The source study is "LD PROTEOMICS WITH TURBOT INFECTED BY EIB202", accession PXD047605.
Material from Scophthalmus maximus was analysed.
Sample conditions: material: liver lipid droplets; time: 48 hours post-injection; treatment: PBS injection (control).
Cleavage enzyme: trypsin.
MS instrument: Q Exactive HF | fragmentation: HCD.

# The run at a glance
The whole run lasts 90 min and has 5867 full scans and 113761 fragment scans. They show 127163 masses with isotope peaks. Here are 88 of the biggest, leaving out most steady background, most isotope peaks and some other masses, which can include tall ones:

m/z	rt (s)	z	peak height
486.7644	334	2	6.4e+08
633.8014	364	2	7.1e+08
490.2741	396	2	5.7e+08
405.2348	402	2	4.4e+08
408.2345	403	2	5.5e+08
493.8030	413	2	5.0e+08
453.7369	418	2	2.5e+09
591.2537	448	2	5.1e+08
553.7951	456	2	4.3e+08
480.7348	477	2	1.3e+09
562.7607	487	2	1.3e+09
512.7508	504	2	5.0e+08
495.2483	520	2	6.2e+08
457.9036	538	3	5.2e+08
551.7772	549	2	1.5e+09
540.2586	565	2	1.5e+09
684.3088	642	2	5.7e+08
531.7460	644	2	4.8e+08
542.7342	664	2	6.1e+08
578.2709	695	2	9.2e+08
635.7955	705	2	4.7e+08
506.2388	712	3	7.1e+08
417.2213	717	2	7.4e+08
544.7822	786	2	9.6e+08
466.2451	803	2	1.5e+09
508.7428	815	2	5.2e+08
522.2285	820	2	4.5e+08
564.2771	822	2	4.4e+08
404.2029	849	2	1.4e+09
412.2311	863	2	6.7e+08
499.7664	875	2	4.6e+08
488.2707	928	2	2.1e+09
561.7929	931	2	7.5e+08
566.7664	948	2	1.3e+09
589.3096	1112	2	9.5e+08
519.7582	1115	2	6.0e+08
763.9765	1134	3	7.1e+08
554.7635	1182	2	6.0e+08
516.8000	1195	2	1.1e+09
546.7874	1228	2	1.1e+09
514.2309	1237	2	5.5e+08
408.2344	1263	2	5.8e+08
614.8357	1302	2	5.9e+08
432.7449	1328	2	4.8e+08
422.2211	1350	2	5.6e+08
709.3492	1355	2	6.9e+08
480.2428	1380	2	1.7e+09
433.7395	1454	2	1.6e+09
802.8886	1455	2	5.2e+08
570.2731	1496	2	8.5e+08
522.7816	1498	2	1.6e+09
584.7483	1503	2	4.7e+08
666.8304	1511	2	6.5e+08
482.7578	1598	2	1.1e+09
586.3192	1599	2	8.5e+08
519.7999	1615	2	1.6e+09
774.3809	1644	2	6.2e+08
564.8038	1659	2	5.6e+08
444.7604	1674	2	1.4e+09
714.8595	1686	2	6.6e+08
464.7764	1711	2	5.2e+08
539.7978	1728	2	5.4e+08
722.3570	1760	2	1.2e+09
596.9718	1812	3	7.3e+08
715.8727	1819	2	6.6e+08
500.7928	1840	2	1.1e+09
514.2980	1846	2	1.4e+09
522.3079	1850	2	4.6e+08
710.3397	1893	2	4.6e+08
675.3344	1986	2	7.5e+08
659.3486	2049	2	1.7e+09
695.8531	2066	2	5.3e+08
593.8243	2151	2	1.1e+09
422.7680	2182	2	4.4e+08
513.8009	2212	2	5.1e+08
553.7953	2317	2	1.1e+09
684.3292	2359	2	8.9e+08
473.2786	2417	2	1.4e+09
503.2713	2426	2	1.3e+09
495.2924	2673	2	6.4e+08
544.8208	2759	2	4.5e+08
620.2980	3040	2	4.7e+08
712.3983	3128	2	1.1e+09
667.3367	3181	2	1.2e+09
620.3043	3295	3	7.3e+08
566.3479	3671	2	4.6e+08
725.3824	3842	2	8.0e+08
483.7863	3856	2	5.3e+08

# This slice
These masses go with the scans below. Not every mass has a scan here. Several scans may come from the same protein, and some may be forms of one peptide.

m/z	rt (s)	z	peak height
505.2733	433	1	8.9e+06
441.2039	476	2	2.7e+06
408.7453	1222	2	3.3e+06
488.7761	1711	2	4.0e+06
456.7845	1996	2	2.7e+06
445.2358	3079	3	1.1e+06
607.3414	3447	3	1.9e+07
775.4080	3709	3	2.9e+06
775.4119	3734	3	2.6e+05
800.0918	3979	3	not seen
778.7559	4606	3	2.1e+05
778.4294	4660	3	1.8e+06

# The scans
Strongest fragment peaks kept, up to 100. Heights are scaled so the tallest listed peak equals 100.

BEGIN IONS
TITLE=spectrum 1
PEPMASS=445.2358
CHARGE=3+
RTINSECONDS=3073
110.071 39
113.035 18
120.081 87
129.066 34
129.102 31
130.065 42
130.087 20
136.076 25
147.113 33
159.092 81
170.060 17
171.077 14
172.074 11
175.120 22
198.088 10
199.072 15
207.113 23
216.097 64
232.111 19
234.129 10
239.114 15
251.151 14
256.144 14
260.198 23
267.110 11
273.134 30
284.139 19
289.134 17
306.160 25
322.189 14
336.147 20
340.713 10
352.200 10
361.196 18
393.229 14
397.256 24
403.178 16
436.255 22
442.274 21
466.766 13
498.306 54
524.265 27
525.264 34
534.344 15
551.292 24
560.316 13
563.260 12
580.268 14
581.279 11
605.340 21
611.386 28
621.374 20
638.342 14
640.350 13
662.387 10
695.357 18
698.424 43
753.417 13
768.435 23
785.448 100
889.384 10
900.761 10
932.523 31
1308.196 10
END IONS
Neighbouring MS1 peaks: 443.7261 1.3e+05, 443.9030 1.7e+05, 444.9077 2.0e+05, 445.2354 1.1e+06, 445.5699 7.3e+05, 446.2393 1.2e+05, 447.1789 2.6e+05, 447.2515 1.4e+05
Peak assignments: H immonium (110.071); F immonium (120.081); y(1)-H2O (129.102); y(1)-NH3 (130.087); y(1) (147.113); W immonium (159.092); b(2)-H2O (198.088); b(2)-NH3 (199.072); b(2) (216.097); internal-TH (239.114); internal-HL (251.151); y(2) (260.198); y(6)-H2O(2+) (340.713); internal-LTH (352.200); y(7)(2+) (393.229); y(3) (397.256); y(8)(2+) (466.766); y(4) (498.306); y(9)-NH3(2+) (551.292); y(5) (611.386); y(6) (698.424); y(7)-NH3 (768.435); y(7) (785.448); y(8) (932.523)
Peptide: TNWFSSLTHLK, confident
Source protein: LRRCT domain-containing protein (F2P81_005628, A0A6A4T3M3)

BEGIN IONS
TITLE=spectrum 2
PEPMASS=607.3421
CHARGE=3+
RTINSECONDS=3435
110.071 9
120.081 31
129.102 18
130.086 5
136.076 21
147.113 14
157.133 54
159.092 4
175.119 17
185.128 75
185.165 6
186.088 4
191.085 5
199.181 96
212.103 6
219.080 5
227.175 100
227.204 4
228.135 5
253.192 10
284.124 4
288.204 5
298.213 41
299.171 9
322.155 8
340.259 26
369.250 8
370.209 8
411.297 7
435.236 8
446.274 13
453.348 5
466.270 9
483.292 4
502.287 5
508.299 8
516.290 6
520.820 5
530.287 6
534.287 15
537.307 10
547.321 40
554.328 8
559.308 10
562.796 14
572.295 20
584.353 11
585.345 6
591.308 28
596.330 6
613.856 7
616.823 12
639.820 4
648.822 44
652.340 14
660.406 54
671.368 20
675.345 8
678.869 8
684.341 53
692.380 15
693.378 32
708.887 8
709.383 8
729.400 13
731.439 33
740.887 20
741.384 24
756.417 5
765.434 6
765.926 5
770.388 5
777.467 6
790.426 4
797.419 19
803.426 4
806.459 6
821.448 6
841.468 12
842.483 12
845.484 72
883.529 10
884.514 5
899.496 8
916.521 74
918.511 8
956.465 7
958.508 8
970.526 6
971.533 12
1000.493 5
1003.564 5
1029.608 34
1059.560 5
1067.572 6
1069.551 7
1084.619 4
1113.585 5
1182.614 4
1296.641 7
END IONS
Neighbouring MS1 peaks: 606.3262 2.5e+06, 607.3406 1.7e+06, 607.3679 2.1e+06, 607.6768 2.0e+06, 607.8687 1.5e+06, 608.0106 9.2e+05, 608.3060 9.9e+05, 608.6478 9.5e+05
Peak assignments: none
Peptide: no reliable match
Part of the spectrum fits: ALLANALTSALR/2 at m/z 607.37, with y(1) (175.119); b(2) (185.128); y(2) (288.204); b(3) (298.213); b(4) (369.250); y(4) (446.274); b(5) (483.292); y(5) (547.321); b(6) (554.328); y(6) (660.406); y(7) (731.439); y(8) (845.484); y(9) (916.521); y(10) (1029.608)

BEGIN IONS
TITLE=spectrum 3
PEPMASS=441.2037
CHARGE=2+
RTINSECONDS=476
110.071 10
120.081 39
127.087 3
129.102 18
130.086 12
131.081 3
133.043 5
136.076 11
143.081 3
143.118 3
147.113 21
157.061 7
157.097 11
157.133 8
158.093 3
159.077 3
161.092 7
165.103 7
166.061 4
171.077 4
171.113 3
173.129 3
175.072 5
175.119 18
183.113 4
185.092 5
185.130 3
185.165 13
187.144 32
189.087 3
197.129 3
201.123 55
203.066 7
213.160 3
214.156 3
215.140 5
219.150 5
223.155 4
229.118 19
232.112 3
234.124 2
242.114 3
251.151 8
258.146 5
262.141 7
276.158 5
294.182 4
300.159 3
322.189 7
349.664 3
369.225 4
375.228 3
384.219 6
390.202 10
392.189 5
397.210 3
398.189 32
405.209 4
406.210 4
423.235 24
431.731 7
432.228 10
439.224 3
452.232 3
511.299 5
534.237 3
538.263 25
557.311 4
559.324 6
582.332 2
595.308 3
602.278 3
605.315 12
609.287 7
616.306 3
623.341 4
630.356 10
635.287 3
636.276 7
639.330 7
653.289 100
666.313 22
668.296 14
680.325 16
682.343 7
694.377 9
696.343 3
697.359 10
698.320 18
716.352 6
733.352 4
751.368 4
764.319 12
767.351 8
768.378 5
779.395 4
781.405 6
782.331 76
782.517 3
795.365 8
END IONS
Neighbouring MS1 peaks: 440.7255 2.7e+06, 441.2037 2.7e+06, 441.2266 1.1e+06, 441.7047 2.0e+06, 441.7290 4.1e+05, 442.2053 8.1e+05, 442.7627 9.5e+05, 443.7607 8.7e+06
Peak assignments: F immonium (120.081); y(1)-NH3 (158.093); y(1) (175.119); a(2) (201.123); b(2) (229.118); y(2) (322.189); y(3)-NH3 (406.210); y(3) (423.235); y(4) (538.263); y(5) (653.289); y(6)-H2O (764.319); y(6) (782.331)
Peptide: VEDDTFR, probable
Source protein: LRRCT domain-containing protein (F2P81_005628, A0A6A4T3M3)

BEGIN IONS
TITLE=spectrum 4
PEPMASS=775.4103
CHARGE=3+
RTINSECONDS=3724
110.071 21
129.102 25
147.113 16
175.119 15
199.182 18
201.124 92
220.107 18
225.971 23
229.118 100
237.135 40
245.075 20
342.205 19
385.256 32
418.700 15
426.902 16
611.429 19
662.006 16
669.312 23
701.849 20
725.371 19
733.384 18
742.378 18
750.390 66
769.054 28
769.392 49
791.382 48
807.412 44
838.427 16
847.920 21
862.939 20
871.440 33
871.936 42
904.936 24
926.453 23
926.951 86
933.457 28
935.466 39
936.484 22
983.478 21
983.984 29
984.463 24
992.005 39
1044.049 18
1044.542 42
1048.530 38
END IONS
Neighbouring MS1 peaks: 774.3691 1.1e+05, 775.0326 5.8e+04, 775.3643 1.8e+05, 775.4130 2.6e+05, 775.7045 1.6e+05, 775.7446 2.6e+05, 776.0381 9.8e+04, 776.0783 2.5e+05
Peak assignments: y(1) (175.119); a(2) (201.124); b(2) (229.118); b(3) (342.205); y(3) (385.256); y(5) (611.429); y(11)(2+) (701.849); y(12)(2+) (750.390); parent-H2O(3+) (769.392); b(13)-NH3(2+) (791.382); y(13)(2+) (807.412); y(14)-NH3(2+) (862.939); y(14)(2+) (871.440); y(14)(2+) isotope (871.936); b(15)-H2O(2+) (904.936); y(15)-H2O(2+) (926.453); y(15)-NH3(2+) (926.951); y(15)(2+) (935.466); y(16)-NH3(2+) (983.478); y(16)-NH3(2+) isotope (983.984); y(16)(2+) (992.005)
Peptide: EVLLQQNPWSC[Carbamidomethyl]DKDILPLR, confident
Source protein: LRRCT domain-containing protein (F2P81_005628, A0A6A4T3M3)

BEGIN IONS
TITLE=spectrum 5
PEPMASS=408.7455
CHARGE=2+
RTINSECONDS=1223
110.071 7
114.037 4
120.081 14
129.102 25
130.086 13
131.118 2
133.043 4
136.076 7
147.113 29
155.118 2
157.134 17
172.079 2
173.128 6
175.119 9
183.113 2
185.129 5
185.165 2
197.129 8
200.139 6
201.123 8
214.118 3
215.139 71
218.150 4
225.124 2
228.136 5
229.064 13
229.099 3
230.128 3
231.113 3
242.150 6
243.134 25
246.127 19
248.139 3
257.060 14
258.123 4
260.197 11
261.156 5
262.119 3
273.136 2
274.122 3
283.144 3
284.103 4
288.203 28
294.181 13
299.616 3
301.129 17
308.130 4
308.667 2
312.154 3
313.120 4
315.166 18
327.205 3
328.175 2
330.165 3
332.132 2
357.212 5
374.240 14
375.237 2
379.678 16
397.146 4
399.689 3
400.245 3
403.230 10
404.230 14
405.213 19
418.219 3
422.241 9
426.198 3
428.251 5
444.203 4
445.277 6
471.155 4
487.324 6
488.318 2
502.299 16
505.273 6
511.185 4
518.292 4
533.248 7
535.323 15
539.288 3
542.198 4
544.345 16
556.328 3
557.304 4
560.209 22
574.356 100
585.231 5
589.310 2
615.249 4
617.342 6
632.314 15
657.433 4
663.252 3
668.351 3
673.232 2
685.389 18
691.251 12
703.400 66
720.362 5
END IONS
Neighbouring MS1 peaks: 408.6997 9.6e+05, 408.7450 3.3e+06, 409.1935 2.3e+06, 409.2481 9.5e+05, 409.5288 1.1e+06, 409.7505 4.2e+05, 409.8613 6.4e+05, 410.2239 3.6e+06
Peak assignments: y(1)-H2O (129.102); y(1)-NH3 (130.086); y(1) (147.113); a(2) (215.139); b(2)-H2O (225.124); b(2) (243.134); y(2) (260.197); b(3)-H2O (312.154); internal-SLN (315.166); b(3) (330.165); y(3)-NH3 (357.212); y(3) (374.240); internal-SLNL (428.251); y(4) (487.324); y(5) (574.356); y(6)-H2O (685.389); y(6) (703.400)
Peptide: LESLNLK, confident
Source protein: LRRCT domain-containing protein (F2P81_005628, A0A6A4T3M3)

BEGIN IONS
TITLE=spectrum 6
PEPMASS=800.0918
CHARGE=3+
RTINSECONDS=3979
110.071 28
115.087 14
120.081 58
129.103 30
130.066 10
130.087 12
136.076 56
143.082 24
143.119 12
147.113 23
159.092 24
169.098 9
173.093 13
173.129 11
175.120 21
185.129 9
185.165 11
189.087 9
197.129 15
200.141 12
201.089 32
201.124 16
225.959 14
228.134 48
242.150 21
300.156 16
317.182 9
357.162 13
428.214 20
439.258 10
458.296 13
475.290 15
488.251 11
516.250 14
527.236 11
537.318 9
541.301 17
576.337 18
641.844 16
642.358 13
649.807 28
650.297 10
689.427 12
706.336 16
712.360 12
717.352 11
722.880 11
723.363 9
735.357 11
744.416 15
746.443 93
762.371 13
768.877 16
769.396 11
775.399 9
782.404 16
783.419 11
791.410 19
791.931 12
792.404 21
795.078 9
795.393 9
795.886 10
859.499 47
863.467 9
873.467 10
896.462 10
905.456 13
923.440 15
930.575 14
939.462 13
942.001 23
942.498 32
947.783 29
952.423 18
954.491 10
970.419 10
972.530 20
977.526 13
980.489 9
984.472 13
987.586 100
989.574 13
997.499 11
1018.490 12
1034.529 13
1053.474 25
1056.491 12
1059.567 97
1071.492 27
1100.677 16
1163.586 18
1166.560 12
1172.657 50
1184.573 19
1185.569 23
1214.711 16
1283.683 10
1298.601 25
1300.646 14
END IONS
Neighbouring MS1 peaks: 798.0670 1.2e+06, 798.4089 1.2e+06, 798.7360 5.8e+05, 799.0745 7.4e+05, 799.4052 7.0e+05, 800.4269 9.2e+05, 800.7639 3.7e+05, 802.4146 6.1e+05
Peak assignments: H immonium (110.071); F immonium (120.081); y(1)-H2O (129.103); y(1)-NH3 (130.087); y(1) (147.113); a(2) (201.124); internal-IGA (242.150); y(5) (475.290); b(10)-H2O(2+) (527.236); y(6) (576.337); b(12)(2+) (649.807); y(7) (689.427); b(13)(2+) (706.336); y(8) (746.443); y(10) (930.575); b(9)-H2O (952.423); b(9) (970.419); y(11) (987.586); b(10)-H2O (1053.474); b(10) (1071.492); y(12) (1100.677); b(11)-H2O (1166.560); b(11) (1184.573); b(11) isotope (1185.569); y(13) (1214.711); b(12) (1298.601)
Peptide: EVHPGTFDSTLNIGALGLTGTGLK, probable
Source protein: LRRCT domain-containing protein (F2P81_005628, A0A6A4T3M3)

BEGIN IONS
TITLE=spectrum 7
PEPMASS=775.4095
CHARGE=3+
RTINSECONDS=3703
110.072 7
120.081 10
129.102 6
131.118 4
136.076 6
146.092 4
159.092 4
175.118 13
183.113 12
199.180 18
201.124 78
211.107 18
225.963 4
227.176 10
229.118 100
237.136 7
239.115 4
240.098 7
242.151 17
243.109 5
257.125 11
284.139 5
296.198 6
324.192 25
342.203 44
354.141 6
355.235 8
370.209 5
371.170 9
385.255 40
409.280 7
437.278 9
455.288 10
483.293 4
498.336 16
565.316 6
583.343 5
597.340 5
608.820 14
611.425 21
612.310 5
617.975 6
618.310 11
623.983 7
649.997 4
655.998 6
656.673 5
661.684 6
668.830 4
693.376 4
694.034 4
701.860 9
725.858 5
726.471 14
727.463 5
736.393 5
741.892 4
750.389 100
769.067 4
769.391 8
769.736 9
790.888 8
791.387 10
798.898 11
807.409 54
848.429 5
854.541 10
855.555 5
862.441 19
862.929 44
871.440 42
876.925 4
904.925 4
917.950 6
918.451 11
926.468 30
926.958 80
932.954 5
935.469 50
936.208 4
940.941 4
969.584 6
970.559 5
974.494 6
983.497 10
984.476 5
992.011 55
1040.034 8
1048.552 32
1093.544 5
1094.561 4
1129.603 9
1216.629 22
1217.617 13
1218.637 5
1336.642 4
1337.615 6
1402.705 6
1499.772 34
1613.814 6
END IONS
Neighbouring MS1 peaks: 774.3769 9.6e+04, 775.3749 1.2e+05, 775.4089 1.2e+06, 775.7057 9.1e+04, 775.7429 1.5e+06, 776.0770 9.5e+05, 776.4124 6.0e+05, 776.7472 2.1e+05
Same precursor as scan 4 and at about the same time. Shared peaks include scan 4's y(3), y(5), y(11)(2+), y(12)(2+), y(13)(2+), y(14)(2+), y(15)(2+) and y(16)(2+).
Peak assignments: W immonium (159.092); y(1) (175.118); internal-LL-CO (199.180); a(2) (201.124); b(2)-H2O (211.107); internal-LL (227.176); b(2) (229.118); internal-LQ (242.151); internal-QN (243.109); internal-QQ (257.125); internal-PW (284.139); b(3)-H2O (324.192); b(3) (342.203); internal-LLQ (355.235); internal-LQQ (370.209); internal-QQN (371.170); y(3) (385.255); b(4)-H2O (437.278); b(4) (455.288); internal-LLQQ (483.293); y(4) (498.336); b(5) (583.343); y(10)(2+) (608.820); y(5) (611.425); y(11)(2+) (701.860); y(12)(2+) (750.389); parent-NH3(3+) (769.736); b(13)-H2O(2+) (790.888); b(13)-H2O(2+) isotope (791.387); y(13)-NH3(2+) (798.898); y(13)(2+) (807.409); y(7) (854.541); y(14)-H2O(2+) (862.441); y(14)-NH3(2+) (862.929); y(14)(2+) (871.440); y(15)-H2O(2+) (926.468); y(15)-NH3(2+) (926.958); y(15)(2+) (935.469); y(16)-NH3(2+) (983.497); y(16)(2+) (992.011); y(17)-NH3(2+) (1040.034); y(17)(2+) (1048.552); y(9) (1129.603); y(10) (1216.629); y(11) (1402.705); y(12) (1499.772); y(13) (1613.814)
Peptide: EVLLQQNPWSC[Carbamidomethyl]DKDILPLR, confident
Source protein: LRRCT domain-containing protein (F2P81_005628, A0A6A4T3M3)

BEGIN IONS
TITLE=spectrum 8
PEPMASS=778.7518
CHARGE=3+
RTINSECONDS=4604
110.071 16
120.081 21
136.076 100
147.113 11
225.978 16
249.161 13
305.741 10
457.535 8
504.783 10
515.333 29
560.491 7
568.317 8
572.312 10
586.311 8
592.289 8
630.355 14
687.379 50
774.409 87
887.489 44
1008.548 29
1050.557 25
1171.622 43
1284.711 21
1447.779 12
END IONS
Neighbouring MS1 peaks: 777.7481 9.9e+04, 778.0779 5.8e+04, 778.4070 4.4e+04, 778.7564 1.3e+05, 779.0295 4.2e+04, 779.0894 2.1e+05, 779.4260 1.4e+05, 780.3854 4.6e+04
Peak assignments: H immonium (110.071); F immonium (120.081); Y immonium (136.076); b(9)(2+) (504.783); y(4) (515.333); b(10)(2+) (586.311); y(5) (630.355); y(6) (687.379); y(7) (774.409); y(8) (887.489); b(9) (1008.548); y(9) (1050.557); b(10) (1171.622); b(11) (1284.711); b(12) (1447.779)
Peptide: IFHPLTGLEYLYLSGN[Deamidated]NILR, probable
Source protein: LRRCT domain-containing protein (F2P81_005628, A0A6A4T3M3)

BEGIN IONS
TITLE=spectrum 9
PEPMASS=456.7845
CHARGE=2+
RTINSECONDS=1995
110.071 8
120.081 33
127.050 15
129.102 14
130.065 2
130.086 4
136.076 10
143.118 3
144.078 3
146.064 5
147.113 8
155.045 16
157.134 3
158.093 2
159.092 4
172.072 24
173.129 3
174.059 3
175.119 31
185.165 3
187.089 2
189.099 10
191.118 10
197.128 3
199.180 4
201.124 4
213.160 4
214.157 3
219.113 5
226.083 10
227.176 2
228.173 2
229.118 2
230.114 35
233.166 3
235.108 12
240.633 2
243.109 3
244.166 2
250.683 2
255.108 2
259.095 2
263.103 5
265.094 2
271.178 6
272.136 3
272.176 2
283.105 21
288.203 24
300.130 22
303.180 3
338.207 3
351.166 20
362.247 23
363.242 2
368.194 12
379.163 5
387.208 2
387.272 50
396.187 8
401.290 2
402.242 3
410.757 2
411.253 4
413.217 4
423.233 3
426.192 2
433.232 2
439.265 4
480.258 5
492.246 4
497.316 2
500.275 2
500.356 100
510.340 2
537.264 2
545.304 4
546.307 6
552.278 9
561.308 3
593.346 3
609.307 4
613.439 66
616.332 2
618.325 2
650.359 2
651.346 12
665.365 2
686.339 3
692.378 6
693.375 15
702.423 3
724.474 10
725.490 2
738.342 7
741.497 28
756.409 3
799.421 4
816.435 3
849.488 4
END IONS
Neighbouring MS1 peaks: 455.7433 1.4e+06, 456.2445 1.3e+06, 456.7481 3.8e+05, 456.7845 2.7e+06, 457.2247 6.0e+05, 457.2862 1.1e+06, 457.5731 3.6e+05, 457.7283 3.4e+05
Peak assignments: a(2) (144.078); b(2)-NH3 (155.045); y(1)-NH3 (158.093); b(2) (172.072); y(1) (175.119); internal-LV-CO (185.165); internal-LL-CO (199.180); internal-LV (213.160); internal-LL (227.176); internal-NQ (243.109); y(4)(2+) (250.683); y(2)-NH3 (271.178); a(3) (272.136); b(3)-NH3 (283.105); y(2) (288.203); b(3) (300.130); y(3) (387.272); b(4)-NH3 (396.187); b(4) (413.217); y(4) (500.356); y(5) (613.439); y(6)-NH3 (724.474); y(6) (741.497)
Peptide: GNQLLVLR, confident
Source protein: LRRCT domain-containing protein (F2P81_005628, A0A6A4T3M3)

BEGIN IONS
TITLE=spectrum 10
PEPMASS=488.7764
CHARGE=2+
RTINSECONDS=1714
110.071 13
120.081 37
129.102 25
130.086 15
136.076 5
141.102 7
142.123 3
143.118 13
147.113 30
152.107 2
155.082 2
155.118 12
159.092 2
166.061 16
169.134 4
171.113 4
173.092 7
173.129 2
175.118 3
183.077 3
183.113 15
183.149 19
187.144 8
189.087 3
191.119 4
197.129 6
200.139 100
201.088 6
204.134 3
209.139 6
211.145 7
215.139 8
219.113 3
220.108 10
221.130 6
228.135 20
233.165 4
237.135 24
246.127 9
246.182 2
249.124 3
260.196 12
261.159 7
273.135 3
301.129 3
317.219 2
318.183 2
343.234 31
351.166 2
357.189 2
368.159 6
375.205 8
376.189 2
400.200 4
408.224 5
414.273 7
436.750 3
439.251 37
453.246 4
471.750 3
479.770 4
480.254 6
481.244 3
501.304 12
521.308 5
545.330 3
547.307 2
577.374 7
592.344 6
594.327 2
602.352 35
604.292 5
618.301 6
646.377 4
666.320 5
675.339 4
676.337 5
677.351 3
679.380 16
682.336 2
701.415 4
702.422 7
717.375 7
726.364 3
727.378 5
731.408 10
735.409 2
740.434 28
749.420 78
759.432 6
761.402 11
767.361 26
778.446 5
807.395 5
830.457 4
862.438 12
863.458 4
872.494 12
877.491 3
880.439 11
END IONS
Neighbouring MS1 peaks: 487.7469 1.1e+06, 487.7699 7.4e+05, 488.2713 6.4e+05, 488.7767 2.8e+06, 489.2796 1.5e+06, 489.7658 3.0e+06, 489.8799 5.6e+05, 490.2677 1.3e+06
Peak assignments: F immonium (120.081); y(1)-H2O (129.102); y(1)-NH3 (130.086); y(1) (147.113); internal-PV-CO (169.134); internal-TS (189.087); internal-PV (197.129); a(2) (200.139); internal-FT-CO (221.130); b(2) (228.135); internal-LF-CO (233.165); y(2) (246.182); internal-FT (249.124); internal-LF (261.159); y(3) (343.234); b(3)-H2O (357.189); b(3) (375.205); y(4) (414.273); parent-H2O(2+) (479.770); y(5) (501.304); y(6) (602.352); y(7)-H2O (731.408); y(7) (749.420)
Peptide: NLFTSAPVK, confident
Source protein: LRRCT domain-containing protein (F2P81_005628, A0A6A4T3M3)
Another precursor seems to contribute: VHYGFILK/2 at m/z 488.78, with b(2) (237.135); y(2) (260.196); b(3) (400.200); y(5) (577.374); b(5) (604.292); b(6) (717.375); y(6) (740.434); b(7) (830.457); y(7) (877.491)

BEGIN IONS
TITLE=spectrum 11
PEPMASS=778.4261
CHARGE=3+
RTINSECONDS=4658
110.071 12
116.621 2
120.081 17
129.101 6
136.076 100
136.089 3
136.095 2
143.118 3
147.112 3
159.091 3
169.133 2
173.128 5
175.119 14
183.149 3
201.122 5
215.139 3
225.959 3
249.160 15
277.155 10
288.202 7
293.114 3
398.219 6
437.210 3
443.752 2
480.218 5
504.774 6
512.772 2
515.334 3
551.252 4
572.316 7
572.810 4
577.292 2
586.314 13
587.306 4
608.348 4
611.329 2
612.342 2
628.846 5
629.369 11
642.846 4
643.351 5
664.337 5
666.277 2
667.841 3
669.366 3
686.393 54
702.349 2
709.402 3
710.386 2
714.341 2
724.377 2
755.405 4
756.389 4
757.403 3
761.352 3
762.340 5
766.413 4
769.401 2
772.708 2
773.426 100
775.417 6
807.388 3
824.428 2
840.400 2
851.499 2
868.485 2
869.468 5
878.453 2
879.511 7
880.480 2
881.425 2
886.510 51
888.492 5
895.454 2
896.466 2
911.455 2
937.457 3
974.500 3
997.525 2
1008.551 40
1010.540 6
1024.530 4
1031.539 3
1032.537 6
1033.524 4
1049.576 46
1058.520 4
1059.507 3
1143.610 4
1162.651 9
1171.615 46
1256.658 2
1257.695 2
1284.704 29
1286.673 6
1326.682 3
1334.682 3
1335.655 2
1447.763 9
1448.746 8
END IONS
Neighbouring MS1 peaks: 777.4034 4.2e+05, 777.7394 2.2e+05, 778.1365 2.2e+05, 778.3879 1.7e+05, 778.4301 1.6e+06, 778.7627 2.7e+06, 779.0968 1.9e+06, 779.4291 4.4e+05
Against scan 8, the neutral mass is about 0.98 Da lighter. Recurring here: scan 8's b(9), b(9)(2+), b(10), b(10)(2+), b(11), b(12) and y(4). Shifted by that mass: scan 8's y(5) to 629.369, y(6) to 686.393, y(7) to 773.426, y(8) to 886.510, y(9) to 1049.576.
Peak assignments: H immonium (110.071); F immonium (120.081); Y immonium (136.076); y(2)-NH3(2+) (136.089); internal-LS-CO (173.128); y(1) (175.119); internal-LS (201.122); internal-LT (215.139); internal-YL-CO (249.160); internal-YL (277.155); y(2) (288.202); internal-EY (293.114); b(3) (398.219); y(8)(2+) (443.752); b(9)(2+) (504.774); y(4) (515.334); b(10)(2+) (586.314); b(5) (608.348); y(5)-NH3 (612.342); y(5) (629.369); b(11)(2+) (642.846); b(11)(2+) isotope (643.351); y(6)-NH3 (669.366); y(6) (686.393); b(6) (709.402); b(12)(2+) (724.377); y(7)-H2O (755.405); y(7)-NH3 (756.389); b(7) (766.413); y(7) (773.426); y(13)-H2O(2+) (775.417); b(14)(2+) (824.428); y(8)-H2O (868.485); y(8)-NH3 (869.468); b(8) (879.511); y(8) (886.510); b(9) (1008.551); y(9)-NH3 (1032.537); y(9) (1049.576); y(10) (1162.651); b(10) (1171.615); b(11) (1284.704); b(12) (1447.763)
Peptide: IFHPLTGLEYLYLSGNNILR, confident
Source protein: LRRCT domain-containing protein (F2P81_005628, A0A6A4T3M3)

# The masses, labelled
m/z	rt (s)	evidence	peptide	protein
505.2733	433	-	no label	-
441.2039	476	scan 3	VEDDTFR	LRRCT domain-containing protein (A0A6A4T3M3)
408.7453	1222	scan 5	LESLNLK	LRRCT domain-containing protein (A0A6A4T3M3)
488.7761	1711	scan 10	NLFTSAPVK	LRRCT domain-containing protein (A0A6A4T3M3)
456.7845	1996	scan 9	GNQLLVLR	LRRCT domain-containing protein (A0A6A4T3M3)
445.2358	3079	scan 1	TNWFSSLTHLK	LRRCT domain-containing protein (A0A6A4T3M3)
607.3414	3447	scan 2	no label	-
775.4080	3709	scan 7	EVLLQQNPWSC[Carbamidomethyl]DKDILPLR	LRRCT domain-containing protein (A0A6A4T3M3)
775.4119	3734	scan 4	EVLLQQNPWSC[Carbamidomethyl]DKDILPLR	LRRCT domain-containing protein (A0A6A4T3M3)
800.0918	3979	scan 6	EVHPGTFDSTLNIGALGLTGTGLK	LRRCT domain-containing protein (A0A6A4T3M3)
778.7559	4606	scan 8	IFHPLTGLEYLYLSGN[Deamidated]NILR	LRRCT domain-containing protein (A0A6A4T3M3)
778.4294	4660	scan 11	IFHPLTGLEYLYLSGNNILR	LRRCT domain-containing protein (A0A6A4T3M3)

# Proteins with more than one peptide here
- Scans 1, 3, 4, 5, 6, 7, 8, 9, 10 and 11: 8 peptides of LRRCT domain-containing protein (F2P81_005628, A0A6A4T3M3). These scans cover residues 432-455, 468-493, 500-528, 648-654 and 757-775 of its 915 residues.